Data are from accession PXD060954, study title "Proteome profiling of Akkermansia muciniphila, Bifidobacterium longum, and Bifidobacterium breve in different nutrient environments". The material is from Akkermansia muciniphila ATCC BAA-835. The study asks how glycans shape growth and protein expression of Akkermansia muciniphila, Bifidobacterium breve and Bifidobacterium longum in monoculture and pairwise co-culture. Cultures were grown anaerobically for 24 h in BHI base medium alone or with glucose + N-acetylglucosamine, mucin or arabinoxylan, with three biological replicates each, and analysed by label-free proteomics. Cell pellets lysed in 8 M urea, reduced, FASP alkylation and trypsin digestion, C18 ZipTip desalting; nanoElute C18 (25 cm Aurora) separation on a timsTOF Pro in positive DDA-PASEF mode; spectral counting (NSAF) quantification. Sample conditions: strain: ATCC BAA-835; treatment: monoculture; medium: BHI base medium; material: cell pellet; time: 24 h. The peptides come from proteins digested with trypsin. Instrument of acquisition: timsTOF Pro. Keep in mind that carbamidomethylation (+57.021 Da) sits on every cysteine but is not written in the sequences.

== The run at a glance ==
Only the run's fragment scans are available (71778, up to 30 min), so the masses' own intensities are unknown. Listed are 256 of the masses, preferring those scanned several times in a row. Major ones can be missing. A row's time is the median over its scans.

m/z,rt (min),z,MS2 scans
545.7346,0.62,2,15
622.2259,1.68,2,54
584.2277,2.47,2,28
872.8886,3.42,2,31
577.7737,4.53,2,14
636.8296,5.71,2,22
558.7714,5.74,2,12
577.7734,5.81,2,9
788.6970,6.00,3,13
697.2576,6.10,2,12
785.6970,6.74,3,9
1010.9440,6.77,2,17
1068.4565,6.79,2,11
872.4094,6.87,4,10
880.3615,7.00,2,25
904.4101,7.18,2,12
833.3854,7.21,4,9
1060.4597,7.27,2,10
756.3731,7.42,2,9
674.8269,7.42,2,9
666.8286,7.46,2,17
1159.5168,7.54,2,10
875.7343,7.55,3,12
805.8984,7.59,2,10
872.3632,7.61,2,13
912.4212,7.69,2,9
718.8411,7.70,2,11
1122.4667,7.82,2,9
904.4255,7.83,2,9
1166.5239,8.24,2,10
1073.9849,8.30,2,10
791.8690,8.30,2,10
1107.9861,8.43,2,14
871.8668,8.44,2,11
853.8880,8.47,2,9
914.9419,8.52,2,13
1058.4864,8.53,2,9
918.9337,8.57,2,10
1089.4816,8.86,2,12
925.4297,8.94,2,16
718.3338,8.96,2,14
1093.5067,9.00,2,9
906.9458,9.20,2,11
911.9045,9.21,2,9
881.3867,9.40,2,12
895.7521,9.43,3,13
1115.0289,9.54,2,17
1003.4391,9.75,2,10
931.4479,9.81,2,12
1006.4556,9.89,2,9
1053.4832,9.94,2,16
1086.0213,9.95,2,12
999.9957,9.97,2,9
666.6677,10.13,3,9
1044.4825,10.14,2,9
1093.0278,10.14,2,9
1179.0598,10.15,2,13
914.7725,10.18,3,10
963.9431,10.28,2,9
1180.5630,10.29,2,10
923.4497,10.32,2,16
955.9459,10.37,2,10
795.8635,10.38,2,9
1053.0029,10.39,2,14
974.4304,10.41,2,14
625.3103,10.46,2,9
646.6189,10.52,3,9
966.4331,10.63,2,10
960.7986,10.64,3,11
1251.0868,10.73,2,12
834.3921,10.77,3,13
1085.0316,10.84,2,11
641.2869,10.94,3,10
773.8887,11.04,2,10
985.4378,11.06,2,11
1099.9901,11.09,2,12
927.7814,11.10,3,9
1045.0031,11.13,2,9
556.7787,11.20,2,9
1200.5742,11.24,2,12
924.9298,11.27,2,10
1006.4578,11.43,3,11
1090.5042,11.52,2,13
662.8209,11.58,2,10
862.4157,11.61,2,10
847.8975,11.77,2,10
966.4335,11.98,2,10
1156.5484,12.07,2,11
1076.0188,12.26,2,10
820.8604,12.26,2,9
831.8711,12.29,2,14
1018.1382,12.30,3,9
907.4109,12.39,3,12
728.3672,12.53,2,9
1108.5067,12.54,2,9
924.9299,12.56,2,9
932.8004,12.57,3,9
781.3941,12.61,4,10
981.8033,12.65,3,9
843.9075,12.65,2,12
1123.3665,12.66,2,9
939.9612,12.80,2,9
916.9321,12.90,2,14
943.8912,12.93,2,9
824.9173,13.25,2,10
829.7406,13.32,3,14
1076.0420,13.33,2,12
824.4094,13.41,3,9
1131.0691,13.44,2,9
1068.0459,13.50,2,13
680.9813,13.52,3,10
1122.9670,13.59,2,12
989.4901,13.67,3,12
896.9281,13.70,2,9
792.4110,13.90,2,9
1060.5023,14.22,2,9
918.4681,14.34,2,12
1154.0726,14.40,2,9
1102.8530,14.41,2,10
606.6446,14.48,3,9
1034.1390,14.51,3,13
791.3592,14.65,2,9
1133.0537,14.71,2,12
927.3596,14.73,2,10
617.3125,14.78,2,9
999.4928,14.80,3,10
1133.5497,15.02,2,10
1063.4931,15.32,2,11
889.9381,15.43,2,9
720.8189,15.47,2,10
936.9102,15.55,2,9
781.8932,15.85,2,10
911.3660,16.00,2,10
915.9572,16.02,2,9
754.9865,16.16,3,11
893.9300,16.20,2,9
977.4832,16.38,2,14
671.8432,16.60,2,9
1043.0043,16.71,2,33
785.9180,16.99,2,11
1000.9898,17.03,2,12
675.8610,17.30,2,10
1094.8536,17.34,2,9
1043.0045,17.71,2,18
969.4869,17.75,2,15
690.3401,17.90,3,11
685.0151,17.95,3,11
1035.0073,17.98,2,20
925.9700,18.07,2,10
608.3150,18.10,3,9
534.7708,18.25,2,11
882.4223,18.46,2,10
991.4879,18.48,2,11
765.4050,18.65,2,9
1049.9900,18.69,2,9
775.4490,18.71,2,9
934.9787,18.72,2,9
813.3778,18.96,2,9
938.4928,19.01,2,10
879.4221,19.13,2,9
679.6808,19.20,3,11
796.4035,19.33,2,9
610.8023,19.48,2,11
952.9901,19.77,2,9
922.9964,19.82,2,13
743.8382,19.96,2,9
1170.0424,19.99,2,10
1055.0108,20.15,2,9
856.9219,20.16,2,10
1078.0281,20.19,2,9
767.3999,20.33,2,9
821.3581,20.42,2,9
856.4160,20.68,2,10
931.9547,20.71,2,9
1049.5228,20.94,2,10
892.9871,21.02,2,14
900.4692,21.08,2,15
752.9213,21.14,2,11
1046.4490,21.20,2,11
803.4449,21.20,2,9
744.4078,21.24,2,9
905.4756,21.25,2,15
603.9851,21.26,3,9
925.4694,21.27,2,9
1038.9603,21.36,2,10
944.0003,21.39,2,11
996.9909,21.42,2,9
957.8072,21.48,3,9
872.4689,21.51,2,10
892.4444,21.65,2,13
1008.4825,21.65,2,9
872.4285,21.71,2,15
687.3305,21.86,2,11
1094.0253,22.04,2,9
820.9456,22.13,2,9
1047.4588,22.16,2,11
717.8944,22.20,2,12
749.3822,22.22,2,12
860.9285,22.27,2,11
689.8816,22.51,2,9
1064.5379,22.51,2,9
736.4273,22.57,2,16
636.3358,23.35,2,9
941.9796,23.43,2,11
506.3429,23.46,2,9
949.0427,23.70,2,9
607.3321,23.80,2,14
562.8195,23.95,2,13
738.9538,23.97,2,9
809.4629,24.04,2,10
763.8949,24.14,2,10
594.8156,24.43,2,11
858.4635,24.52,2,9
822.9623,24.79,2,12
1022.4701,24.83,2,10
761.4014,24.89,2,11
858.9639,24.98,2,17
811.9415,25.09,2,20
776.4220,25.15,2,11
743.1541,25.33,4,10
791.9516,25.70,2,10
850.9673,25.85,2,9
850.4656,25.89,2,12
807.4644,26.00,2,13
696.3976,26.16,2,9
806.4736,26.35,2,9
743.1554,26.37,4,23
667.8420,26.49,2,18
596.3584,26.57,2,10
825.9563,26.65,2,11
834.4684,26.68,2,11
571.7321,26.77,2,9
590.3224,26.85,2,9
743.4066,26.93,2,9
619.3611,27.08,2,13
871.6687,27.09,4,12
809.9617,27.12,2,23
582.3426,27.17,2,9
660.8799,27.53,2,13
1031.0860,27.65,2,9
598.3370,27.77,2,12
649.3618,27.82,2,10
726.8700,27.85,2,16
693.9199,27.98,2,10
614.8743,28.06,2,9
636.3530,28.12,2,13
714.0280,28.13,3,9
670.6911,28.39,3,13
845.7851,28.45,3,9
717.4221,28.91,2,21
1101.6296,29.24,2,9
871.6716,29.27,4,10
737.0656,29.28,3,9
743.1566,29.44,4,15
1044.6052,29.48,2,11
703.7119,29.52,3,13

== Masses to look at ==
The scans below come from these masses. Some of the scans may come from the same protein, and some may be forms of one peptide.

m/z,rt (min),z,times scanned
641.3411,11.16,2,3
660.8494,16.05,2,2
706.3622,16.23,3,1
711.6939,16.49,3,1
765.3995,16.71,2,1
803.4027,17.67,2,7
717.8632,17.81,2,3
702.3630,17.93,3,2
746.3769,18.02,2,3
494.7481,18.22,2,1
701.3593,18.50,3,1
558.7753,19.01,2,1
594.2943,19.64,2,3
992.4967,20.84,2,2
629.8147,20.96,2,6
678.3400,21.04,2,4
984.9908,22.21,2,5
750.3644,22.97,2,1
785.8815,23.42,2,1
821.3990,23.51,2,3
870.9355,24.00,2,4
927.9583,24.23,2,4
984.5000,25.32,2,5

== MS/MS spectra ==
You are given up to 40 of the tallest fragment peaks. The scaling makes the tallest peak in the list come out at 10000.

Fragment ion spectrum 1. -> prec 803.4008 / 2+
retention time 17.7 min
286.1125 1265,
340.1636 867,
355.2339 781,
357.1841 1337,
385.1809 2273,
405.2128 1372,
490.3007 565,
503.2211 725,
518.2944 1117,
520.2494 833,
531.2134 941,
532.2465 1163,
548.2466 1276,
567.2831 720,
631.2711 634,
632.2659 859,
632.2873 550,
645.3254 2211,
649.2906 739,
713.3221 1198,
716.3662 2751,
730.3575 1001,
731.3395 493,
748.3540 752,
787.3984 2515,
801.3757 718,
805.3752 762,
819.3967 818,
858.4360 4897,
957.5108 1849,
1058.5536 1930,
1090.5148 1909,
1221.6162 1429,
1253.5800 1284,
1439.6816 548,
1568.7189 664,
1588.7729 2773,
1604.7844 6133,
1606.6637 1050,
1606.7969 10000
Candidate: NGNVYTVAAALENNR
Confidence: 0.99
Alternative assignments: none in contention
Source protein: Outer membrane autotransporter barrel domain protein (Amuc_0687, B2UPY9)
Fragment annotation: {"286.1125": "b3", "357.1841": "a4", "385.1809": "b4", "520.2494": "a5", "531.2134": "b5-NH3", "532.2465": "y4", "548.2466": "b5", "631.2711": "b6-H2O", "632.2659": "b6-NH3", "645.3254": "y5", "649.2906": "b6", "716.3662": "y6", "730.3575": "b7-H2O", "731.3395": "b7-NH3", "748.3540": "b7", "787.3984": "y7", "801.3757": "b8-H2O", "819.3967": "b8", "858.4360": "y8", "957.5108": "y9", "1058.5536": "y10", "1221.6162": "y11"}

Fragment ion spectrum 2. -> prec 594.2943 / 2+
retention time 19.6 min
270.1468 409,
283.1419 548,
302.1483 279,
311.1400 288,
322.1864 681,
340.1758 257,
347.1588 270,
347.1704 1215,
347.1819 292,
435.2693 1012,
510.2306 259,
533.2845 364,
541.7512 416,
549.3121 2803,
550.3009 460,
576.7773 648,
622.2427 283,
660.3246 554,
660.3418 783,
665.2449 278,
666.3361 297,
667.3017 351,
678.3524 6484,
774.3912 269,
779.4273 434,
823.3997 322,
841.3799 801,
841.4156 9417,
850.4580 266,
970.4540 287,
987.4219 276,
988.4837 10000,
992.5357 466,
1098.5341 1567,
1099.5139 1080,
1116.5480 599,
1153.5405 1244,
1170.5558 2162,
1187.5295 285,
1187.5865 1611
Candidate: AQFYENLFR
Confidence: 0.99
Alternative assignments: none in contention
Source protein: Outer membrane autotransporter barrel domain protein (Amuc_0687, B2UPY9)
Fragment annotation: {"283.1419": "int. FY-CO", "311.1400": "int. FY", "322.1864": "y2", "347.1704": "b3", "435.2693": "y3", "510.2306": "b4", "549.3121": "y4", "622.2427": "b5-NH3", "660.3418": "y5-H2O", "678.3524": "y5", "823.3997": "y6-H2O", "841.4156": "y6", "988.4837": "y7", "1098.5341": "y8-H2O", "1099.5139": "y8-NH3", "1116.5480": "y8", "1187.5865": "prec"}

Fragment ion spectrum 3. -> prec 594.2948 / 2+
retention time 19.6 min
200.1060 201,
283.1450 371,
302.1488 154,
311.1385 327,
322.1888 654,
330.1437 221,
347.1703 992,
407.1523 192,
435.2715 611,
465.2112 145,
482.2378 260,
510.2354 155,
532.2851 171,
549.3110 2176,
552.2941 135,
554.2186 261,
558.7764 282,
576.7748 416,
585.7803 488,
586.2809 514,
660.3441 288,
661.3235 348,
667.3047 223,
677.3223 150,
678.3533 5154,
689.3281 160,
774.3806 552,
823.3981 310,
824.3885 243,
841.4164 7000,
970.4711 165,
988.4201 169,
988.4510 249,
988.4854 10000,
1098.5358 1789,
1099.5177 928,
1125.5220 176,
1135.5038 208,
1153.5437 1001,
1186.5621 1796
Same precursor as scan 2 and at about the same time. The peaks in common include that scan's b3, b4, y2, y3, y4, y5, y6 and y7.
Candidate: AQFYENLFR
Confidence: 0.99
Alternative assignments: none in contention
Source protein: Outer membrane autotransporter barrel domain protein (Amuc_0687, B2UPY9)
Fragment annotation: {"200.1060": "b2", "283.1450": "int. FY-CO", "311.1385": "int. FY", "322.1888": "y2", "330.1437": "b3-NH3", "347.1703": "b3", "407.1523": "int. YEN", "435.2715": "y3", "482.2378": "a4", "510.2354": "b4", "532.2851": "y4-NH3", "549.3110": "y4", "558.7764": "y8++", "585.7803": "prec-NH3++", "586.2809": "prec-NH3++ M+1", "660.3441": "y5-H2O", "661.3235": "y5-NH3", "678.3533": "y5", "823.3981": "y6-H2O", "824.3885": "y6-NH3", "841.4164": "y6", "970.4711": "y7-H2O", "988.4854": "y7", "1098.5358": "y8-H2O", "1099.5177": "y8-NH3"}

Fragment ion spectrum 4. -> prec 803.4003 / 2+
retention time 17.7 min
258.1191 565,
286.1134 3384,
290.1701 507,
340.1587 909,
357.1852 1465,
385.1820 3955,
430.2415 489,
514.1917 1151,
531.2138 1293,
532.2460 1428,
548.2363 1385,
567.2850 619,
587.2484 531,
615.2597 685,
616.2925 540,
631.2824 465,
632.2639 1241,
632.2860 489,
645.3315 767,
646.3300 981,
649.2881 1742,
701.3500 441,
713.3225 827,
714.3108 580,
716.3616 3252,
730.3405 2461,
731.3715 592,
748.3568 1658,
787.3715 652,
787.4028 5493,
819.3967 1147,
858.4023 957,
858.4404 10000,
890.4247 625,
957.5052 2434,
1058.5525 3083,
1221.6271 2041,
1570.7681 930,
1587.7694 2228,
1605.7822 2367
The same precursor as scan 1 and at about the same time. The peaks in common include scan 1's y4, y5, y6, y7, y8, y9, y10 and y11.
Candidate: NGNVYTVAAALENNR
Confidence: 0.99
Alternative assignments: none in contention
Source protein: Outer membrane autotransporter barrel domain protein (Amuc_0687, B2UPY9)
Fragment annotation: {"258.1191": "a3", "286.1134": "b3", "357.1852": "a4", "385.1820": "b4", "531.2138": "b5-NH3", "532.2460": "y4", "548.2363": "b5", "631.2824": "b6-H2O", "632.2639": "b6-NH3", "645.3315": "y5", "649.2881": "b6", "716.3616": "y6", "730.3405": "b7-H2O", "748.3568": "b7", "787.4028": "y7", "819.3967": "b8", "858.4404": "y8", "890.4247": "b9", "957.5052": "y9", "1058.5525": "y10", "1221.6271": "y11", "1605.7822": "prec"}

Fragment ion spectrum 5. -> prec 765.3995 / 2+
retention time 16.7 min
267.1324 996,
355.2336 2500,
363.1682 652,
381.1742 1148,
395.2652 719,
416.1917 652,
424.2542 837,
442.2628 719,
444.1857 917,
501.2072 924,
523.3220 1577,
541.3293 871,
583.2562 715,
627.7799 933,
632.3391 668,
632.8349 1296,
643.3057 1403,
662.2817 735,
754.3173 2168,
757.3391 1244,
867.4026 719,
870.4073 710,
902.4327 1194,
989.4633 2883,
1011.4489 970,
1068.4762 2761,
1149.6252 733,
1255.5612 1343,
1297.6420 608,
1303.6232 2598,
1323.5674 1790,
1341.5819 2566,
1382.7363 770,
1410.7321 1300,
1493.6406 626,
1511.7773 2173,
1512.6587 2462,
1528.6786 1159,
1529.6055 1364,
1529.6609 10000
Candidate: IIQSVSGEHVVNFT
Confidence: 0.99
Alternative assignments: none in contention
Source protein: Outer membrane autotransporter barrel domain protein (Amuc_0687, B2UPY9)
Fragment annotation: {"267.1324": "y2", "355.2336": "b3", "363.1682": "y3-H2O", "381.1742": "y3", "424.2542": "b4-H2O", "442.2628": "b4", "523.3220": "b5-H2O", "541.3293": "b5", "632.3391": "b12++", "643.3057": "y12-H2O++", "902.4327": "y8", "989.4633": "y9", "1149.6252": "b11", "1303.6232": "y12", "1382.7363": "a13", "1410.7321": "b13"}

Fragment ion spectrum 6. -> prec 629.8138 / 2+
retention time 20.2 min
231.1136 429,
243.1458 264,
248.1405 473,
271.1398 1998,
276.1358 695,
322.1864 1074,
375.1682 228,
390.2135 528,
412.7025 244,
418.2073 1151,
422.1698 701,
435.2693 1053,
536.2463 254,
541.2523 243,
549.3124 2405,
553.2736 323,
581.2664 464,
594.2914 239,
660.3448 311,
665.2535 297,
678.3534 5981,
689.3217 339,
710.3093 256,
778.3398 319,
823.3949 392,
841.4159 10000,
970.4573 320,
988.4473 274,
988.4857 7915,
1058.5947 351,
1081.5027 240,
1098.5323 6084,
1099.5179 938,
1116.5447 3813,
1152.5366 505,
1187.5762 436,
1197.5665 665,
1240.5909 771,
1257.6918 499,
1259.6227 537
Relative to scan 3, this peptide measures about 71.04 Da heavier. Shared peaks include scan 3's y2, y3, y4, y5, y6 and y7. Shifted by that mass, divided by the ion's charge: that scan's b2 to 271.1398 (b3 here), b3 to 418.2073 (b4 here), b4 to 581.2664 (b5 here), y8++ to 594.2914 (y9++ here).
Candidate: AAQFYENLFR
Confidence: 0.99
Alternative assignments: none in contention
Source protein: Outer membrane autotransporter barrel domain protein (Amuc_0687, B2UPY9)
Fragment annotation: {"243.1458": "a3", "271.1398": "b3", "322.1864": "y2", "390.2135": "a4", "412.7025": "y6-NH3++", "418.2073": "b4", "435.2693": "y3", "549.3124": "y4", "553.2736": "a5", "581.2664": "b5", "594.2914": "y9++", "660.3448": "y5-H2O", "678.3534": "y5", "710.3093": "b6", "823.3949": "y6-H2O", "841.4159": "y6", "988.4857": "y7", "1098.5323": "y8-H2O", "1099.5179": "y8-NH3", "1116.5447": "y8", "1187.5762": "y9"}

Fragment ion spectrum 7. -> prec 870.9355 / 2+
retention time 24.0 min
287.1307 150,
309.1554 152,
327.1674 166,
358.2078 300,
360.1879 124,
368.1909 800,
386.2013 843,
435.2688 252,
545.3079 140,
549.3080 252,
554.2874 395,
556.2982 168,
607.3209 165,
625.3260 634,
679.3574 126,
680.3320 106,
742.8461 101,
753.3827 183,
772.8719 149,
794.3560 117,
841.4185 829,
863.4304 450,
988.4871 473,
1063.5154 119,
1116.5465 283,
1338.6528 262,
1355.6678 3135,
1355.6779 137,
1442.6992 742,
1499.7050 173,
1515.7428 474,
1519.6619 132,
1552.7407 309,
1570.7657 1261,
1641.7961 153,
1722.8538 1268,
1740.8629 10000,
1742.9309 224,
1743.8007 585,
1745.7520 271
Relative to scan 6, the neutral mass is about 482.24 Da heavier. Shared peaks include scan 6's y3, y4, y6, y7 and y8. Shifted by that mass: scan 6's b3 to 753.3827 (b9 here), b5 to 1063.5154 (b11 here).
Candidate: VAAGSPAAQFYENLFR
Confidence: 0.99
Alternative assignments: none in contention
Source protein: Outer membrane autotransporter barrel domain protein (Amuc_0687, B2UPY9)
Fragment annotation: {"327.1674": "int. SPAA", "358.2078": "a5", "368.1909": "b5-H2O", "386.2013": "b5", "435.2688": "y3", "549.3080": "y4", "554.2874": "b7", "607.3209": "b8-H2O", "625.3260": "b8", "753.3827": "b9", "841.4185": "y6", "988.4871": "y7", "1063.5154": "b11", "1116.5465": "y8", "1338.6528": "y11-NH3", "1355.6779": "y11", "1442.6992": "y12", "1499.7050": "y13", "1552.7407": "y14-H2O", "1570.7657": "y14", "1641.7961": "y15", "1740.8629": "prec"}

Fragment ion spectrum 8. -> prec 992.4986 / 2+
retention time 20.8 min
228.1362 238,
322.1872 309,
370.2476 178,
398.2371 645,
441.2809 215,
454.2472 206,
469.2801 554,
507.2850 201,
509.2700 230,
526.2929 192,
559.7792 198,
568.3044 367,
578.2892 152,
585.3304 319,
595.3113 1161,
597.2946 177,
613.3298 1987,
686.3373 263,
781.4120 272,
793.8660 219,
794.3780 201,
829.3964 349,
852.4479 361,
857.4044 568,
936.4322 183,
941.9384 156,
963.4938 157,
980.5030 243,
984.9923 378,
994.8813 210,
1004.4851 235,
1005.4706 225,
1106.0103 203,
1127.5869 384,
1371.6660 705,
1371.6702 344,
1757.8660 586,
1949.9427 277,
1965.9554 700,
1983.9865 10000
Candidate: unidentified

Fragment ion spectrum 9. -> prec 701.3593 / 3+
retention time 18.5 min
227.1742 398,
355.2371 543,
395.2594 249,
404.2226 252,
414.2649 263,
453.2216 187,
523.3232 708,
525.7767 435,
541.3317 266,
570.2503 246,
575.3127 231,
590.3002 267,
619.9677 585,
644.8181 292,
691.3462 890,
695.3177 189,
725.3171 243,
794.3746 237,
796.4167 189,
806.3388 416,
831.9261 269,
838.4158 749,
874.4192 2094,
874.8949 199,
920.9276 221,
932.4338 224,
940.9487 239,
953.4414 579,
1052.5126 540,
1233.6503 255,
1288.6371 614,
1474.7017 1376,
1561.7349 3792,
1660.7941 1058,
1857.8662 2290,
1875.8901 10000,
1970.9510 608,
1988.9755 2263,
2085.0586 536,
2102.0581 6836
Compared with scan 5, this peptide measures about 572.27 Da heavier. Shared peaks include scan 5's b5. Moved by the same mass: scan 5's y3 to 953.4414 (y8 here), y8 to 1474.7017 (y13 here), y9 to 1561.7349 (y14 here), y12 to 1875.8901 (y17 here).
Candidate: IIQSVSGEHVVN[+0.9840]FTWAASR
Confidence: 0.99
Alternative assignments: none in contention
Source protein: Outer membrane autotransporter barrel domain protein (Amuc_0687, B2UPY9)
Fragment annotation: {"227.1742": "b2", "404.2226": "y4", "523.3232": "b5-H2O", "525.7767": "b10++", "541.3317": "b5", "575.3127": "b11++", "590.3002": "y5", "644.8181": "y11++", "691.3462": "y6", "796.4167": "b8-H2O", "838.4158": "y7", "874.4192": "y16++", "953.4414": "y8", "1052.5126": "y9", "1288.6371": "y11", "1474.7017": "y13", "1561.7349": "y14", "1660.7941": "y15", "1857.8662": "y17-H2O", "1875.8901": "y17", "1970.9510": "y18-H2O", "1988.9755": "y18", "2102.0581": "prec"}

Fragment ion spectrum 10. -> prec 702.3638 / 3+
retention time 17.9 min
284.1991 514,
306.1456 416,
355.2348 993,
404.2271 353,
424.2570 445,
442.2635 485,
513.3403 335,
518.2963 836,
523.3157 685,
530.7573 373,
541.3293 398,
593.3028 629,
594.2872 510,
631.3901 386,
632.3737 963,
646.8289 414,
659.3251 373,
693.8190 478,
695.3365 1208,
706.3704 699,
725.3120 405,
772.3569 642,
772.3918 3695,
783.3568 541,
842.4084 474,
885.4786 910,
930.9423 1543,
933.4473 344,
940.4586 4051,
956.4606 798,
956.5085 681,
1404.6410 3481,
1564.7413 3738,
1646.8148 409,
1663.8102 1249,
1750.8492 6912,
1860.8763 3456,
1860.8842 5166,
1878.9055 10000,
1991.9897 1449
Relative to scan 9, the neutral mass is about 3.01 Da heavier. Shared peaks include scan 9's b5 and y4. Shifted by that mass: scan 9's y8 to 956.4606, y14 to 1564.7413, y15 to 1663.8102, y17 to 1878.9055, y18 to 1991.9897.
Candidate: IIQSVSGEHVVNFTW[+3.9949]AASR
Confidence: 0.90
Alternative assignments: none in contention
Source protein: Outer membrane autotransporter barrel domain protein (Amuc_0687, B2UPY9)
Fragment annotation: {"355.2348": "b3", "404.2271": "y4", "424.2570": "b4-H2O", "442.2635": "b4", "513.3403": "a5", "523.3157": "b5-H2O", "541.3293": "b5", "695.3365": "y6", "842.4084": "y7", "930.9423": "y17-H2O++", "956.4606": "y8", "1564.7413": "y14", "1646.8148": "y15-NH3", "1663.8102": "y15", "1750.8492": "y16", "1860.8842": "y17-H2O", "1878.9055": "y17", "1991.9897": "y18"}

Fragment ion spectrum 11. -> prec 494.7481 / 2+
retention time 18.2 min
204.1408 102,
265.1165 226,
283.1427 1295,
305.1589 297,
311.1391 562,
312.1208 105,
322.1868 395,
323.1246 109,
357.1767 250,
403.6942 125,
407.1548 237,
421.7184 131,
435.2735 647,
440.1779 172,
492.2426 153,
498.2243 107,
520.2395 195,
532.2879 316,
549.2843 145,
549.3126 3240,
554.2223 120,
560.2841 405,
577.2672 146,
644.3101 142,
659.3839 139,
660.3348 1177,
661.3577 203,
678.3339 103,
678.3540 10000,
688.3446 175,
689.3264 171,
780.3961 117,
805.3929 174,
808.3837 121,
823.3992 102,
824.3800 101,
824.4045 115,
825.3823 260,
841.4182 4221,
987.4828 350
Against scan 2, the neutral mass is about 199.09 Da lighter. The peaks in common include scan 2's y2, y3, y4, y5 and y6. Shifted by that mass: scan 2's b4 to 311.1391 (b2 here).
Candidate: FYENLFR
Confidence: 0.99
Alternative assignments: none in contention
Source protein: Outer membrane autotransporter barrel domain protein (Amuc_0687, B2UPY9)
Fragment annotation: {"283.1427": "a2", "305.1589": "y2-NH3", "311.1391": "b2", "322.1868": "y2", "357.1767": "int. ENL", "407.1548": "int. YEN", "435.2735": "y3", "440.1779": "b3", "520.2395": "int. YENL", "532.2879": "y4-NH3", "549.3126": "y4", "554.2223": "b4", "678.3540": "y5", "841.4182": "y6"}

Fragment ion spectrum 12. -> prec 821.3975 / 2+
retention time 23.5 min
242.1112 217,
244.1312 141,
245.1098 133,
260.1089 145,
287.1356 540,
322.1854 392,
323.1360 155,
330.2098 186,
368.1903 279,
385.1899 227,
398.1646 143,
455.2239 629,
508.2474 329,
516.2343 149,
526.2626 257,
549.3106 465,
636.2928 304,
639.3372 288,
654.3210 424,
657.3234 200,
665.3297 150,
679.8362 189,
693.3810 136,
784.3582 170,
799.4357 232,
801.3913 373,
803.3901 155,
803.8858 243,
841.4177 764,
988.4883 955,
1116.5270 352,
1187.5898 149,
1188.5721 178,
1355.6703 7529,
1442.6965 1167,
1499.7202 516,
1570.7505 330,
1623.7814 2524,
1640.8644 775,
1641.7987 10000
Against scan 7, the neutral mass is about 99.08 Da lighter. Recurring here: that scan's y4, y6, y7, y8, y11, y12, y13 and y14. Shifted by that mass: scan 7's b8 to 526.2626 (b7 here), b9 to 654.3210 (b8 here).
Candidate: AAGSPAAQFYENLFR
Confidence: 0.90
Alternative assignments: none in contention
Source protein: Outer membrane autotransporter barrel domain protein (Amuc_0687, B2UPY9)
Fragment annotation: {"242.1112": "int. GSP", "287.1356": "b4", "322.1854": "y2", "368.1903": "int. PAAQ", "455.2239": "b6", "508.2474": "b7-H2O", "526.2626": "b7", "549.3106": "y4", "654.3210": "b8", "784.3582": "b9-NH3", "801.3913": "b9", "841.4177": "y6", "988.4883": "y7", "1116.5270": "y8", "1187.5898": "y9", "1355.6703": "y11", "1442.6965": "y12", "1499.7202": "y13", "1570.7505": "y14", "1641.7987": "prec"}

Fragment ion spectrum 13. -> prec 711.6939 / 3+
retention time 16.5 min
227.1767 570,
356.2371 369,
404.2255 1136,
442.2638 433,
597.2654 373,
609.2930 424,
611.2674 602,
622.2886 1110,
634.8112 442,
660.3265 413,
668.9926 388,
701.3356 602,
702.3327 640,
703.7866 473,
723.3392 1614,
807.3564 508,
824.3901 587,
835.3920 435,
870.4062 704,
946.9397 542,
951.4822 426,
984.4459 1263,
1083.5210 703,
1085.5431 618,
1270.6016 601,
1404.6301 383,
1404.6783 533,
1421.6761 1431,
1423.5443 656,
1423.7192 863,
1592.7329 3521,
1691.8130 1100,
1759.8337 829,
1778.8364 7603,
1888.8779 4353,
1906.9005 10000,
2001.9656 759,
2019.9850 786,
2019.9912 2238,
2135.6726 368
Compared with scan 10, this peptide measures about 27.99 Da heavier. Recurring here: scan 10's b4 and y4. Shifted by that mass: that scan's y6 to 723.3392, y7 to 870.4062, y8 to 984.4459, y14 to 1592.7329, y15 to 1691.8130.
Candidate: IIQSVSGEHVVNFTW[+31.9898]AASR
Confidence: 0.90
Alternative assignments: none in contention
Source protein: Outer membrane autotransporter barrel domain protein (Amuc_0687, B2UPY9)
Fragment annotation: {"227.1767": "b2", "404.2255": "y4", "442.2638": "b4", "622.2886": "y5", "660.3265": "y11++", "723.3392": "y6", "870.4062": "y7", "951.4822": "b9", "984.4459": "y8", "1083.5210": "y9", "1592.7329": "y14", "1691.8130": "y15", "1778.8364": "y16", "1888.8779": "y17-H2O", "1906.9005": "y17", "2001.9656": "y18-H2O", "2019.9912": "y18"}

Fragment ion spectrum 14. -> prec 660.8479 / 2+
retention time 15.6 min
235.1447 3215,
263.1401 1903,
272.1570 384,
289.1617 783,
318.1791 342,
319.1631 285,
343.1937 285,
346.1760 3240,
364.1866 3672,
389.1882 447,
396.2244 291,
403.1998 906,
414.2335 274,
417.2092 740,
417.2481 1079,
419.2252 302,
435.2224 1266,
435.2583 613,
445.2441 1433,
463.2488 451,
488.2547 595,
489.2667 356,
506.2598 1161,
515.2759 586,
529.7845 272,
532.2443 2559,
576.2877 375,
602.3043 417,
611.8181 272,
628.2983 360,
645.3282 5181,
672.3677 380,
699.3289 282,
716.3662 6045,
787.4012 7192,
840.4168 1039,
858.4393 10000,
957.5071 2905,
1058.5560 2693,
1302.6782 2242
Relative to scan 4, this peptide measures about 285.10 Da lighter. The peaks in common include scan 4's y4, y5, y6, y7, y8, y9 and y10. Shifted by that mass: that scan's b6 to 364.1866 (b3 here), b7 to 463.2488 (b4 here).
Candidate: VYTVAAALENNR
Confidence: 0.99
Alternative assignments: none in contention
Source protein: Outer membrane autotransporter barrel domain protein (Amuc_0687, B2UPY9)
Fragment annotation: {"235.1447": "a2", "263.1401": "b2", "272.1570": "int. TVA", "289.1617": "y2", "343.1937": "int. TVAA", "346.1760": "b3-H2O", "364.1866": "b3", "403.1998": "y3", "435.2224": "int. YTVA", "435.2583": "a4", "445.2441": "b4-H2O", "463.2488": "b4", "529.7845": "y10++", "532.2443": "y4", "602.3043": "y11-H2O++", "628.2983": "y5-NH3", "645.3282": "y5", "716.3662": "y6", "787.4012": "y7", "858.4393": "y8", "957.5071": "y9", "1058.5560": "y10"}

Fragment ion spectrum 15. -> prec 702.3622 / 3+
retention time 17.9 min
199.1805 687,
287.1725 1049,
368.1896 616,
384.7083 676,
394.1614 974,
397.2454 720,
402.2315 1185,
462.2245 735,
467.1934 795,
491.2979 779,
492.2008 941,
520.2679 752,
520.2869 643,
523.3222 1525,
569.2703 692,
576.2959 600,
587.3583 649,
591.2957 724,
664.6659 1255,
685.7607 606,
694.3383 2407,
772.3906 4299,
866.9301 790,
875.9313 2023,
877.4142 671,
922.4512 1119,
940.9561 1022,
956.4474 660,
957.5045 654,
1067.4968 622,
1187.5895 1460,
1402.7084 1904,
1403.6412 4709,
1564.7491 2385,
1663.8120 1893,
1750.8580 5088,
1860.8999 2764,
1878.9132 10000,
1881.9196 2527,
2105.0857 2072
The same neutral mass and time as scan 10, whose y8, y14, y15, y16 and y17 recur. So it is probably the same peptide, although on its own this scan gives no match.
Candidate: not identified

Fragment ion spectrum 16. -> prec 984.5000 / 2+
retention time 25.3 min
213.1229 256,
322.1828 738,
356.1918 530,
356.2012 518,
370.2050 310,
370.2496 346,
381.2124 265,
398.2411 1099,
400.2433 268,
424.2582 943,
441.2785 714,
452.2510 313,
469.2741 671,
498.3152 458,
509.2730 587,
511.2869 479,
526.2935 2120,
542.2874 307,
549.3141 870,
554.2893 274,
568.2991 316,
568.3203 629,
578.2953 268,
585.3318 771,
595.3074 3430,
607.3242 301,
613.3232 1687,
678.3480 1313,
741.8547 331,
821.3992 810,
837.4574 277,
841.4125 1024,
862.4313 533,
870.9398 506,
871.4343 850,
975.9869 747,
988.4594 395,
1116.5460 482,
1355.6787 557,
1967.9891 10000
Against scan 7, the neutral mass is about 227.13 Da heavier. Recurring here: that scan's y4, y6, y8 and y11. Shifted by that mass: that scan's b5 to 613.3232 (b7 here).
Candidate: LNVAAGSPAAQFYENLFR
Confidence: 0.99
Alternative assignments: none in contention
Source protein: Outer membrane autotransporter barrel domain protein (Amuc_0687, B2UPY9)
Fragment annotation: {"322.1828": "y2", "356.1918": "int. NVAA", "381.2124": "b4-NH3", "398.2411": "b4", "441.2785": "a5", "452.2510": "b5-NH3", "469.2741": "b5", "509.2730": "b6-NH3", "526.2935": "b6", "549.3141": "y4", "585.3318": "a7", "595.3074": "b7-H2O", "613.3232": "b7", "678.3480": "y5", "741.8547": "y13-NH3++", "821.3992": "y15++", "841.4125": "y6", "862.4313": "y16-NH3++", "870.9398": "y16++", "871.4343": "y16++ M+1", "975.9869": "prec-NH3++", "1116.5460": "y8", "1355.6787": "y11", "1967.9891": "prec"}

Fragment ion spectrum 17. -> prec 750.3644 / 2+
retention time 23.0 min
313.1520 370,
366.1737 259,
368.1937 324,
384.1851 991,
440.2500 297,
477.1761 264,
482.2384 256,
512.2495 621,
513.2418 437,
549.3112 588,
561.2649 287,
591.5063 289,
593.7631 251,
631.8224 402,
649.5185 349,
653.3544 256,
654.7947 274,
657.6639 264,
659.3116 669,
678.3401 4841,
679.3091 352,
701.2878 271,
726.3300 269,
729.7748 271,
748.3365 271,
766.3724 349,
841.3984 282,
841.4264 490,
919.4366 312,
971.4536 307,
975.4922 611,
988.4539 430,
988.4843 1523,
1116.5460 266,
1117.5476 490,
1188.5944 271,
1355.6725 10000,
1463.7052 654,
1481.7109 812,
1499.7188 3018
Against scan 12, the neutral mass is about 142.07 Da lighter. The peaks in common include that scan's y4, y6, y7, y8 and y11. Shifted by that mass: scan 12's b6 to 313.1520 (b4 here), b8 to 512.2495 (b6 here), b9 to 659.3116 (b7 here).
Candidate: GSPAAQFYENLFR
Confidence: 0.99
Alternative assignments: none in contention
Source protein: Outer membrane autotransporter barrel domain protein (Amuc_0687, B2UPY9)
Fragment annotation: {"313.1520": "b4", "366.1737": "b5-H2O", "368.1937": "int. PAAQ", "384.1851": "b5", "512.2495": "b6", "549.3112": "y4", "659.3116": "b7", "678.3401": "y11++", "841.4264": "y6", "971.4536": "y7-NH3", "988.4843": "y7", "1116.5460": "y8", "1355.6725": "y11", "1499.7188": "prec"}

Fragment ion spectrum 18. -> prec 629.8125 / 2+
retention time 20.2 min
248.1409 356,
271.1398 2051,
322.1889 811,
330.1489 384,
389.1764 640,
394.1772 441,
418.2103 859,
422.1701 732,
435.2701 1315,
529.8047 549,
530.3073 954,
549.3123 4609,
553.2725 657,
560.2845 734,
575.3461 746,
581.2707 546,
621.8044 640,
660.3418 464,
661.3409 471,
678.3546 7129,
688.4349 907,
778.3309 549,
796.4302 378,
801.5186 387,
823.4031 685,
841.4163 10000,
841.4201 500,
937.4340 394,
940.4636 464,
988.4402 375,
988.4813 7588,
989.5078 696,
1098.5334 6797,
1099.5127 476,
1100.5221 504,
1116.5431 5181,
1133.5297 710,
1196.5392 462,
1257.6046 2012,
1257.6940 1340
The same precursor as scan 6 and at about the same time. The peaks in common include scan 6's b5, y2, y3, y4, y5, y6, y7 and y8.
Candidate: AAQFYENLFR
Confidence: 0.99
Alternative assignments: none in contention
Source protein: Outer membrane autotransporter barrel domain protein (Amuc_0687, B2UPY9)
Fragment annotation: {"271.1398": "b3", "322.1889": "y2", "418.2103": "b4", "435.2701": "y3", "549.3123": "y4", "553.2725": "a5", "581.2707": "b5", "660.3418": "y5-H2O", "678.3546": "y5", "823.4031": "y6-H2O", "841.4201": "y6", "937.4340": "b8", "988.4813": "y7", "1098.5334": "y8-H2O", "1099.5127": "y8-NH3", "1100.5221": "y8-NH3 M+1", "1116.5431": "y8"}

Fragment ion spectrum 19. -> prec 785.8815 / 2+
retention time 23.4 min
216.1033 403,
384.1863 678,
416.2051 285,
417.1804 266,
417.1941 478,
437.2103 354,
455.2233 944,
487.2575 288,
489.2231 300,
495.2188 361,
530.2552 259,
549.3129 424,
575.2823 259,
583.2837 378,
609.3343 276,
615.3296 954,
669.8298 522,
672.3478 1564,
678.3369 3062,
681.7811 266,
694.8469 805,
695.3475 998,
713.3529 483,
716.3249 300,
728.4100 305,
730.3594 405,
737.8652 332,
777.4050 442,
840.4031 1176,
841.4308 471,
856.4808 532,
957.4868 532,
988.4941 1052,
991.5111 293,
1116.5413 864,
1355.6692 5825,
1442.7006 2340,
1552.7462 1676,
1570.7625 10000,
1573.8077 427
Against scan 12, this peptide measures about 71.03 Da lighter. Recurring here: that scan's y4, y7, y8, y11 and y12. Moved by the same mass: scan 12's b6 to 384.1863 (b5 here), b7 to 455.2233 (b6 here), b8 to 583.2837 (b7 here).
Candidate: AGSPAAQFYENLFR
Confidence: 0.99
Alternative assignments: none in contention
Source protein: Outer membrane autotransporter barrel domain protein (Amuc_0687, B2UPY9)
Fragment annotation: {"384.1863": "b5", "437.2103": "b6-H2O", "455.2233": "b6", "549.3129": "y4", "583.2837": "b7", "669.8298": "y11-NH3++", "678.3369": "y11++", "988.4941": "y7", "1116.5413": "y8", "1355.6692": "y11", "1442.7006": "y12", "1570.7625": "prec"}

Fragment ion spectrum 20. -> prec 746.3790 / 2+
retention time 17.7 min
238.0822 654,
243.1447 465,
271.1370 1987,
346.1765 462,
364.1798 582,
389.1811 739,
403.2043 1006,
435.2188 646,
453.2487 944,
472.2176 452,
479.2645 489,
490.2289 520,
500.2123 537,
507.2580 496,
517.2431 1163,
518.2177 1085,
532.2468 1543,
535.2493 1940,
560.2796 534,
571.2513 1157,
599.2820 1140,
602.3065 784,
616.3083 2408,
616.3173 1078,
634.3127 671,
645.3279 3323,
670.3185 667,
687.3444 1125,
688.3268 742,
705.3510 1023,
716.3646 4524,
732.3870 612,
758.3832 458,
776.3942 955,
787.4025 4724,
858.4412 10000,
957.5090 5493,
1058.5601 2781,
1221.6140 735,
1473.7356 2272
Relative to scan 4, this peptide measures about 114.04 Da lighter. The peaks in common include that scan's y4, y5, y6, y7, y8, y9, y10 and y11. Shifted by that mass: scan 4's b4 to 271.1370 (b3 here), b6 to 535.2493 (b5 here), b7 to 634.3127 (b6 here), b8 to 705.3510 (b7 here), b9 to 776.3942 (b8 here).
Candidate: GNVYTVAAALENNR
Confidence: 0.99
Alternative assignments: none in contention
Source protein: Outer membrane autotransporter barrel domain protein (Amuc_0687, B2UPY9)
Fragment annotation: {"243.1447": "a3", "271.1370": "b3", "403.2043": "y3", "435.2188": "int. YTVA", "479.2645": "y9++", "507.2580": "a5", "517.2431": "b5-H2O", "518.2177": "b5-NH3", "532.2468": "y4", "535.2493": "b5", "602.3065": "y11-H2O++", "616.3083": "b6-H2O", "634.3127": "b6", "645.3279": "y5", "687.3444": "b7-H2O", "688.3268": "b7-NH3", "705.3510": "b7", "716.3646": "y6", "758.3832": "b8-H2O", "776.3942": "b8", "787.4025": "y7", "858.4412": "y8", "957.5090": "y9", "1058.5601": "y10", "1221.6140": "y11"}

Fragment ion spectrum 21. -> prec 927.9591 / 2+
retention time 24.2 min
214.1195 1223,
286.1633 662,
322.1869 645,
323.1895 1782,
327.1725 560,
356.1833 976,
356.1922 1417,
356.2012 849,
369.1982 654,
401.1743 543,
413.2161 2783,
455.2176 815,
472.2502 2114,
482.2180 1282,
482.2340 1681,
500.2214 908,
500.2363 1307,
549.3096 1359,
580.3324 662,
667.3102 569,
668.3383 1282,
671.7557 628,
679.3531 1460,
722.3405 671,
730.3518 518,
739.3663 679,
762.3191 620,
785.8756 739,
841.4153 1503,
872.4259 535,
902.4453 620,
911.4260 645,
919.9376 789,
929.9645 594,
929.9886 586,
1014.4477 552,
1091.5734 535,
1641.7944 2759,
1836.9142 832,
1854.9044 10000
Relative to scan 16, this peptide measures about 113.08 Da lighter. Shared peaks include that scan's y2, y4 and y6. Moved by the same mass: that scan's b5 to 356.1922 (b4 here), b6 to 413.2161 (b5 here).
Candidate: NVAAGSPAAQFYENLFR
Confidence: 0.99
Alternative assignments: none in contention
Source protein: Outer membrane autotransporter barrel domain protein (Amuc_0687, B2UPY9)
Fragment annotation: {"214.1195": "b2", "322.1869": "y2", "356.1922": "b4", "413.2161": "b5", "482.2340": "b6-H2O", "549.3096": "y4", "668.3383": "b8", "722.3405": "b9-NH3", "739.3663": "b9", "785.8756": "y14++", "841.4153": "y6", "1641.7944": "y15", "1854.9044": "prec"}

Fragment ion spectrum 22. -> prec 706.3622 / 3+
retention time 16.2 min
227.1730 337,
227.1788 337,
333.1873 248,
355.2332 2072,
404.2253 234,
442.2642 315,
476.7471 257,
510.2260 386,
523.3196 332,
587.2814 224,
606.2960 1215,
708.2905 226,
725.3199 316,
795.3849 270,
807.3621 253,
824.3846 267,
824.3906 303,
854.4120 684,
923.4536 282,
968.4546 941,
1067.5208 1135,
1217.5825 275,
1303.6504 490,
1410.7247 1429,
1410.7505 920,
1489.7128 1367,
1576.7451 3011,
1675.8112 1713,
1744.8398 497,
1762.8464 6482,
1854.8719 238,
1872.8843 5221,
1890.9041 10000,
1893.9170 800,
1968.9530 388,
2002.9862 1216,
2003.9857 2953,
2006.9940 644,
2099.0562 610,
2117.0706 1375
Against scan 10, this peptide measures about 12.00 Da heavier. Shared peaks include that scan's b3, b4 and y4. Moved by the same mass: scan 10's y7 to 854.4120, y8 to 968.4546, y14 to 1576.7451, y15 to 1675.8112, y16 to 1762.8464.
Candidate: IIQSVSGEHVVNFTW[+15.9949]AASR
Confidence: 0.90
Alternative assignments: none in contention
Source protein: Outer membrane autotransporter barrel domain protein (Amuc_0687, B2UPY9)
Fragment annotation: {"227.1730": "b2", "333.1873": "y3", "355.2332": "b3", "404.2253": "y4", "442.2642": "b4", "523.3196": "b5-H2O", "606.2960": "y5", "854.4120": "y7", "968.4546": "y8", "1067.5208": "y9", "1303.6504": "y11", "1410.7247": "b13", "1489.7128": "y13", "1576.7451": "y14", "1675.8112": "y15", "1744.8398": "y16-H2O", "1762.8464": "y16", "1872.8843": "y17-H2O", "1890.9041": "y17", "2003.9857": "y18", "2117.0706": "prec"}

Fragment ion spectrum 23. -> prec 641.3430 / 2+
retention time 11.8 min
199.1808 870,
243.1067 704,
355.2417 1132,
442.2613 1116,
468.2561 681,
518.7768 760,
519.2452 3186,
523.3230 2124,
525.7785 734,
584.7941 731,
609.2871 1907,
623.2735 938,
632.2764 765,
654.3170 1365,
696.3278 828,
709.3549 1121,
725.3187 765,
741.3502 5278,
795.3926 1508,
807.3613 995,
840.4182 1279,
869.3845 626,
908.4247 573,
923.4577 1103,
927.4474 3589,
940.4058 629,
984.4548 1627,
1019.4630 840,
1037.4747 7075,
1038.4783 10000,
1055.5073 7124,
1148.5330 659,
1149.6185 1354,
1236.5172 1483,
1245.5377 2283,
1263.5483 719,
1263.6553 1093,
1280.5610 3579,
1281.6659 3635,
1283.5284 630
Against scan 5, the neutral mass is about 248.11 Da lighter. Shared peaks include that scan's b4 and b11. Moved by the same mass: that scan's y8 to 654.3170 (y6 here), y9 to 741.3502 (y7 here), y12 to 1055.5073 (y10 here).
Candidate: IIQSVSGEHVVN
Confidence: 0.99
Alternative assignments: none in contention
Source protein: Outer membrane autotransporter barrel domain protein (Amuc_0687, B2UPY9)
Fragment annotation: {"199.1808": "a2", "442.2613": "b4", "468.2561": "y4", "519.2452": "y10-H2O++", "523.3230": "b5-H2O", "525.7785": "b10++", "584.7941": "y11++", "654.3170": "y6", "741.3502": "y7", "840.4182": "y8", "927.4474": "y9", "1038.4783": "y10-NH3", "1055.5073": "y10", "1149.6185": "b11", "1281.6659": "prec"}

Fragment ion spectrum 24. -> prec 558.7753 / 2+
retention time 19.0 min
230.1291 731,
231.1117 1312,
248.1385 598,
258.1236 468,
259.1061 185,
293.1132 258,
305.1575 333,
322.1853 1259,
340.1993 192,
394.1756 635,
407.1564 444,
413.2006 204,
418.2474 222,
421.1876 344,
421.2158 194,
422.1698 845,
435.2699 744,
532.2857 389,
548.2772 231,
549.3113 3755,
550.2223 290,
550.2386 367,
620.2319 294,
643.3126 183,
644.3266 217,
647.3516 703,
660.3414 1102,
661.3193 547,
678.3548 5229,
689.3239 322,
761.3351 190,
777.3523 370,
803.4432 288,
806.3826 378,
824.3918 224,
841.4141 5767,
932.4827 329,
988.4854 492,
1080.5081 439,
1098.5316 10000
Relative to scan 2, the neutral mass is about 71.04 Da lighter. Recurring here: scan 2's y2, y3, y4, y5, y6 and y7.
Candidate: QFYENLFR
Confidence: 0.99
Alternative assignments: none in contention
Source protein: Outer membrane autotransporter barrel domain protein (Amuc_0687, B2UPY9)
Fragment annotation: {"248.1385": "a2", "258.1236": "b2-H2O", "259.1061": "b2-NH3", "293.1132": "int. YE", "305.1575": "y2-NH3", "322.1853": "y2", "407.1564": "int. YEN", "418.2474": "y3-NH3", "421.1876": "b3-H2O", "421.2158": "y6++", "422.1698": "b3-NH3", "435.2699": "y3", "532.2857": "y4-NH3", "549.3113": "y4", "550.2223": "b4-H2O", "660.3414": "y5-H2O", "661.3193": "y5-NH3", "678.3548": "y5", "777.3523": "b6-H2O", "824.3918": "y6-NH3", "841.4141": "y6", "988.4854": "y7"}

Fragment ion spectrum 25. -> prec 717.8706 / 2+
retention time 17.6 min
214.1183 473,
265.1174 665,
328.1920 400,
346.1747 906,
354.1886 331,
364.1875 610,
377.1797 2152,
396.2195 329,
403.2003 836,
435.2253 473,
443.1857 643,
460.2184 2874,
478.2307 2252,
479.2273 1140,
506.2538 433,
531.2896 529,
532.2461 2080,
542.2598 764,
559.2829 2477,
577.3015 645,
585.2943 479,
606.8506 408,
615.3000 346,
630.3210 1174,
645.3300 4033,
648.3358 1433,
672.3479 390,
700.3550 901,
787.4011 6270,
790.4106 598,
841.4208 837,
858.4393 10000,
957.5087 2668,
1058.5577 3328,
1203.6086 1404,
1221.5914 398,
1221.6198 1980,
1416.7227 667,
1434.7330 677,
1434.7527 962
Compared with scan 20, this peptide measures about 57.02 Da lighter. Recurring here: scan 20's y3, y4, y5, y7, y8, y9, y10 and y11. Shifted by that mass: that scan's b3 to 214.1183 (b2 here), b5 to 478.2307 (b4 here), b6 to 577.3015 (b5 here), b7 to 648.3358 (b6 here).
Candidate: NVYTVAAALENNR
Confidence: 0.99
Alternative assignments: none in contention
Source protein: Outer membrane autotransporter barrel domain protein (Amuc_0687, B2UPY9)
Fragment annotation: {"214.1183": "b2", "265.1174": "int. YT", "346.1747": "int. VYT-H2O", "364.1875": "int. VYT", "377.1797": "b3", "403.2003": "y3", "435.2253": "int. YTVA", "460.2184": "b4-H2O", "478.2307": "b4", "532.2461": "y4", "559.2829": "b5-H2O", "577.3015": "b5", "630.3210": "b6-H2O", "645.3300": "y5", "648.3358": "b6", "787.4011": "y7", "790.4106": "b8", "841.4208": "y8-NH3", "858.4393": "y8", "957.5087": "y9", "1058.5577": "y10", "1203.6086": "y11-H2O", "1221.6198": "y11", "1434.7330": "prec"}

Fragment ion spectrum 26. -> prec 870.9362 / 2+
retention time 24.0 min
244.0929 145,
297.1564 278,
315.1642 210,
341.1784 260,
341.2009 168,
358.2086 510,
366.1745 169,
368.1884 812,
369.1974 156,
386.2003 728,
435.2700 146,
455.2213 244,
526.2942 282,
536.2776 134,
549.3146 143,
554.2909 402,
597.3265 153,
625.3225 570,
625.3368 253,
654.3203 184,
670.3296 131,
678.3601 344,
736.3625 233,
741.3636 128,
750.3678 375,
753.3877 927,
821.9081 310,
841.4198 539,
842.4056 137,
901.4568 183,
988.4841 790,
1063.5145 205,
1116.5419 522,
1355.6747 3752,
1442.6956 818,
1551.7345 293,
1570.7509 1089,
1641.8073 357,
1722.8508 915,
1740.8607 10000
Same precursor as scan 7 and at about the same time. Recurring here: scan 7's y4, y6, y7, y8, y11, y12, y14 and y15.
Candidate: VAAGSPAAQFYENLFR
Confidence: 0.99
Alternative assignments: none in contention
Source protein: Outer membrane autotransporter barrel domain protein (Amuc_0687, B2UPY9)
Fragment annotation: {"244.0929": "int. EN", "358.2086": "a5", "368.1884": "b5-H2O", "386.2003": "b5", "435.2700": "y3", "526.2942": "a7", "536.2776": "b7-H2O", "549.3146": "y4", "554.2909": "b7", "625.3368": "b8", "678.3601": "y5", "736.3625": "b9-NH3", "741.3636": "y13-H2O++", "750.3678": "y13++", "753.3877": "b9", "841.4198": "y6", "988.4841": "y7", "1063.5145": "b11", "1116.5419": "y8", "1355.6747": "y11", "1442.6956": "y12", "1570.7509": "y14", "1641.8073": "y15", "1740.8607": "prec"}

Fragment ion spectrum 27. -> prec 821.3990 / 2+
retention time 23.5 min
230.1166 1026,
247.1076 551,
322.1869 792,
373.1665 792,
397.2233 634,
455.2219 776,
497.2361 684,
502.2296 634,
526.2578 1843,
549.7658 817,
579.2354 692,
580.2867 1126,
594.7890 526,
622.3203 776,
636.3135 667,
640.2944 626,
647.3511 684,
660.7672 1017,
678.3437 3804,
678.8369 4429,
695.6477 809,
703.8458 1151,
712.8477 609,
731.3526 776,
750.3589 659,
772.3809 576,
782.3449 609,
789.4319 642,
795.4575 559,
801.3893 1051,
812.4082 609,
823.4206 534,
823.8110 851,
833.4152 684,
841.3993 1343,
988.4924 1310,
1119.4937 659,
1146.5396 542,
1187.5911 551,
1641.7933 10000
The same precursor as scan 12 and at about the same time. Shared peaks include that scan's b6, b7, b9, y2, y7 and y9.
Candidate: AAGSPAAQFYENLFR
Confidence: 0.99
Alternative assignments: none in contention
Source protein: Outer membrane autotransporter barrel domain protein (Amuc_0687, B2UPY9)
Fragment annotation: {"322.1869": "y2", "455.2219": "b6", "526.2578": "b7", "549.7658": "y8-H2O++", "636.3135": "b8-H2O", "678.3437": "y5", "712.8477": "y12-H2O++", "750.3589": "y13++", "801.3893": "b9", "812.4082": "prec-H2O++", "823.4206": "y6-H2O", "988.4924": "y7", "1187.5911": "y9", "1641.7933": "prec"}

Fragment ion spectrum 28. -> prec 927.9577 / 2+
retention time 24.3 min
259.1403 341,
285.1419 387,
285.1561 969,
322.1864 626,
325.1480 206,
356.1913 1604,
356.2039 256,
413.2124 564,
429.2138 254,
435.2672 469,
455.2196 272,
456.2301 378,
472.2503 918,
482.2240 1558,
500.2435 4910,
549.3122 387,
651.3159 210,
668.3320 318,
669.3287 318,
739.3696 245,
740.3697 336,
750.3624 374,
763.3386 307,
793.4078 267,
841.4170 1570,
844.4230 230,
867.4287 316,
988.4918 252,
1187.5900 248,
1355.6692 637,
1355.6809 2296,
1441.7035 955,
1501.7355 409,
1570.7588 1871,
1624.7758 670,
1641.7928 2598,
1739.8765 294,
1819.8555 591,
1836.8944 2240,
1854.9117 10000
The same precursor as scan 21 and at about the same time. Shared peaks include that scan's b4, b5, b8, b9, y2, y4, y6 and y15.
Candidate: NVAAGSPAAQFYENLFR
Confidence: 0.99
Alternative assignments: none in contention
Source protein: Outer membrane autotransporter barrel domain protein (Amuc_0687, B2UPY9)
Fragment annotation: {"285.1561": "b3", "322.1864": "y2", "356.1913": "b4", "413.2124": "b5", "435.2672": "y3", "472.2503": "a6", "500.2435": "b6", "549.3122": "y4", "668.3320": "b8", "669.3287": "y11-H2O++", "739.3696": "b9", "750.3624": "y13++", "841.4170": "y6", "867.4287": "b10", "988.4918": "y7", "1187.5900": "y9", "1355.6692": "y11", "1570.7588": "y14", "1624.7758": "y15-NH3", "1641.7928": "y15", "1854.9117": "prec"}

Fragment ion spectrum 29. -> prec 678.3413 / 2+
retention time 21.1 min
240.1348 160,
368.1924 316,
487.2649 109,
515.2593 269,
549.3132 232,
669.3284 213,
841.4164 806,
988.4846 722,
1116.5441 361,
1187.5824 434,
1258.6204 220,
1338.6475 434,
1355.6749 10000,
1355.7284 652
Compared with scan 6, this peptide measures about 97.06 Da heavier. Recurring here: that scan's y4, y6, y7, y8 and y9. Shifted by that mass: that scan's b3 to 368.1924 (b4 here), b4 to 515.2593 (b5 here).
Candidate: PAAQFYENLFR
Confidence: 0.99
Alternative assignments: none in contention
Source protein: Outer membrane autotransporter barrel domain protein (Amuc_0687, B2UPY9)
Fragment annotation: {"240.1348": "b3", "368.1924": "b4", "487.2649": "a5", "515.2593": "b5", "549.3132": "y4", "669.3284": "prec-H2O++", "841.4164": "y6", "988.4846": "y7", "1116.5441": "y8", "1187.5824": "y9", "1258.6204": "y10", "1355.6749": "prec"}

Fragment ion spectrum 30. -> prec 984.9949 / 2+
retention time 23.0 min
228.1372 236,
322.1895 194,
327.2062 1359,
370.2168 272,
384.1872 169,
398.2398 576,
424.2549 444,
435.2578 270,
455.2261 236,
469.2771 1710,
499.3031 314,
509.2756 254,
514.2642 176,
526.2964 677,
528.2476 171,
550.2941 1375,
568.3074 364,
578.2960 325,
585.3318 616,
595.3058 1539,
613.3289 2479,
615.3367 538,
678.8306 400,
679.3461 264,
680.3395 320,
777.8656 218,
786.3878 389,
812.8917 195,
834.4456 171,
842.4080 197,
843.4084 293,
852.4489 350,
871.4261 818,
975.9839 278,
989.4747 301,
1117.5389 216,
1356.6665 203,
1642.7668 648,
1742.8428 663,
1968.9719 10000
Compared with scan 16, the neutral mass is about 0.99 Da heavier. Recurring here: scan 16's b4, b5, b6, b7 and y2. Shifted by that mass: scan 16's y4 to 550.2941, y5 to 679.3461, y6 to 842.4080, y8 to 1117.5389, y11 to 1356.6665.
Candidate: LNVAAGSPAAQFYEN[+0.9840]LFR
Confidence: 0.95
Alternative assignments: none in contention
Source protein: Outer membrane autotransporter barrel domain protein (Amuc_0687, B2UPY9)
Fragment annotation: {"228.1372": "b2", "322.1895": "y2", "327.2062": "b3", "398.2398": "b4", "469.2771": "b5", "509.2756": "b6-NH3", "526.2964": "b6", "550.2941": "y4", "585.3318": "a7", "613.3289": "b7", "678.8306": "y11++", "679.3461": "y5", "777.8656": "y14-NH3++", "786.3878": "y14++", "812.8917": "y15-H2O++", "834.4456": "b10-H2O", "842.4080": "y6", "852.4489": "b10", "871.4261": "y16++", "975.9839": "prec-H2O++", "989.4747": "y7", "1117.5389": "y8", "1356.6665": "y11", "1642.7668": "y15", "1968.9719": "prec"}

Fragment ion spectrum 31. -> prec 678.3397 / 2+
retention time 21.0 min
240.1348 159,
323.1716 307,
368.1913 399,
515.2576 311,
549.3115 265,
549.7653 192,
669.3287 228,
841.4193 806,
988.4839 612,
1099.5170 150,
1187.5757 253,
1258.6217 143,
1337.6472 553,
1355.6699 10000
The same precursor as scan 29 and at about the same time. The peaks in common include scan 29's b3, b4, b5, y4, y6, y7, y9 and y10.
Candidate: PAAQFYENLFR
Confidence: 0.99
Alternative assignments: none in contention
Source protein: Outer membrane autotransporter barrel domain protein (Amuc_0687, B2UPY9)
Fragment annotation: {"240.1348": "b3", "368.1913": "b4", "515.2576": "b5", "549.3115": "y4", "549.7653": "y8-H2O++", "669.3287": "prec-H2O++", "841.4193": "y6", "988.4839": "y7", "1099.5170": "y8-NH3", "1187.5757": "y9", "1258.6217": "y10", "1355.6699": "prec"}

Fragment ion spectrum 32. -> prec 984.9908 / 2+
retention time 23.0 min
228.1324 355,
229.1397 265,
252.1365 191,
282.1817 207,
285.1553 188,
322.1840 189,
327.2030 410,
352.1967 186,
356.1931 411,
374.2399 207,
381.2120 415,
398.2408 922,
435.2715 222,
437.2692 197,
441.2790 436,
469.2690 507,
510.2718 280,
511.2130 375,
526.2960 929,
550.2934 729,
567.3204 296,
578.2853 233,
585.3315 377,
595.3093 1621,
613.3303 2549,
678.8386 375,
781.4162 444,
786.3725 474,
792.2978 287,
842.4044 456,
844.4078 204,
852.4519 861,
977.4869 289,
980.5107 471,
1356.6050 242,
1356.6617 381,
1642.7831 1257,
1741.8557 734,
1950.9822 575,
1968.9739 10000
The same precursor as scan 30 and at about the same time. The peaks in common include scan 30's b10, y2, y4, y6, y11, y11++, y14++ and y15.
Candidate: LNVAAGSPAAQFYEN[+0.9840]LFR
Confidence: 0.99
Alternative assignments: none in contention
Source protein: Outer membrane autotransporter barrel domain protein (Amuc_0687, B2UPY9)
Fragment annotation: {"228.1324": "b2", "285.1553": "int. NVA", "322.1840": "y2", "327.2030": "b3", "356.1931": "int. NVAA", "381.2120": "b4-NH3", "398.2408": "b4", "435.2715": "y3", "441.2790": "a5", "469.2690": "b5", "526.2960": "b6", "550.2934": "y4", "585.3315": "a7", "595.3093": "b7-H2O", "613.3303": "b7", "678.8386": "y11++", "781.4162": "b9", "786.3725": "y14++", "842.4044": "y6", "852.4519": "b10", "980.5107": "b11", "1356.6617": "y11", "1642.7831": "y15", "1741.8557": "y16", "1968.9739": "prec"}

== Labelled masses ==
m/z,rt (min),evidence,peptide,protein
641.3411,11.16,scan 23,IIQSVSGEHVVN,Outer membrane autotransporter barrel domain protein (B2UPY9)
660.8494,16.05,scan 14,VYTVAAALENNR,Outer membrane autotransporter barrel domain protein (B2UPY9)
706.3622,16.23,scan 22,IIQSVSGEHVVNFTW[+15.9949]AASR,Outer membrane autotransporter barrel domain protein (B2UPY9)
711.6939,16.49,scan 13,IIQSVSGEHVVNFTW[+31.9898]AASR,Outer membrane autotransporter barrel domain protein (B2UPY9)
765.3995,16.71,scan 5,IIQSVSGEHVVNFT,Outer membrane autotransporter barrel domain protein (B2UPY9)
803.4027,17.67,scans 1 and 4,NGNVYTVAAALENNR,Outer membrane autotransporter barrel domain protein (B2UPY9)
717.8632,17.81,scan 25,NVYTVAAALENNR,Outer membrane autotransporter barrel domain protein (B2UPY9)
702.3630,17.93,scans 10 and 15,IIQSVSGEHVVNFTW[+3.9949]AASR,Outer membrane autotransporter barrel domain protein (B2UPY9)
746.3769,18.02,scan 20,GNVYTVAAALENNR,Outer membrane autotransporter barrel domain protein (B2UPY9)
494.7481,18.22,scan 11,FYENLFR,Outer membrane autotransporter barrel domain protein (B2UPY9)
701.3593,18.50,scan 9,IIQSVSGEHVVN[+0.9840]FTWAASR,Outer membrane autotransporter barrel domain protein (B2UPY9)
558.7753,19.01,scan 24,QFYENLFR,Outer membrane autotransporter barrel domain protein (B2UPY9)
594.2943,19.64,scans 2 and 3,AQFYENLFR,Outer membrane autotransporter barrel domain protein (B2UPY9)
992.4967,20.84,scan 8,unassigned,-
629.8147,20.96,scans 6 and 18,AAQFYENLFR,Outer membrane autotransporter barrel domain protein (B2UPY9)
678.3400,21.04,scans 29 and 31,PAAQFYENLFR,Outer membrane autotransporter barrel domain protein (B2UPY9)
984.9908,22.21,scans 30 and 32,LNVAAGSPAAQFYEN[+0.9840]LFR,Outer membrane autotransporter barrel domain protein (B2UPY9)
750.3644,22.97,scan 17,GSPAAQFYENLFR,Outer membrane autotransporter barrel domain protein (B2UPY9)
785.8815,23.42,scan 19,AGSPAAQFYENLFR,Outer membrane autotransporter barrel domain protein (B2UPY9)
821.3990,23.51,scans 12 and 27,AAGSPAAQFYENLFR,Outer membrane autotransporter barrel domain protein (B2UPY9)
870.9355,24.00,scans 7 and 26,VAAGSPAAQFYENLFR,Outer membrane autotransporter barrel domain protein (B2UPY9)
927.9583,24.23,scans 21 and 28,NVAAGSPAAQFYENLFR,Outer membrane autotransporter barrel domain protein (B2UPY9)
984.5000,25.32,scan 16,LNVAAGSPAAQFYENLFR,Outer membrane autotransporter barrel domain protein (B2UPY9)

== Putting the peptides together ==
- Scans 1, 2, 3, 4, 5, 6, 7, 9, 10, 11, 12, 13, 14, 16, 17, 18, 19, 20, 21, 22, 23, 24, 25, 26, 27, 28, 29, 30, 31 and 32: 18 peptides of Outer membrane autotransporter barrel domain protein (Amuc_0687, B2UPY9). These scans cover residues 667-699 and 709-727 of its 1044 residues.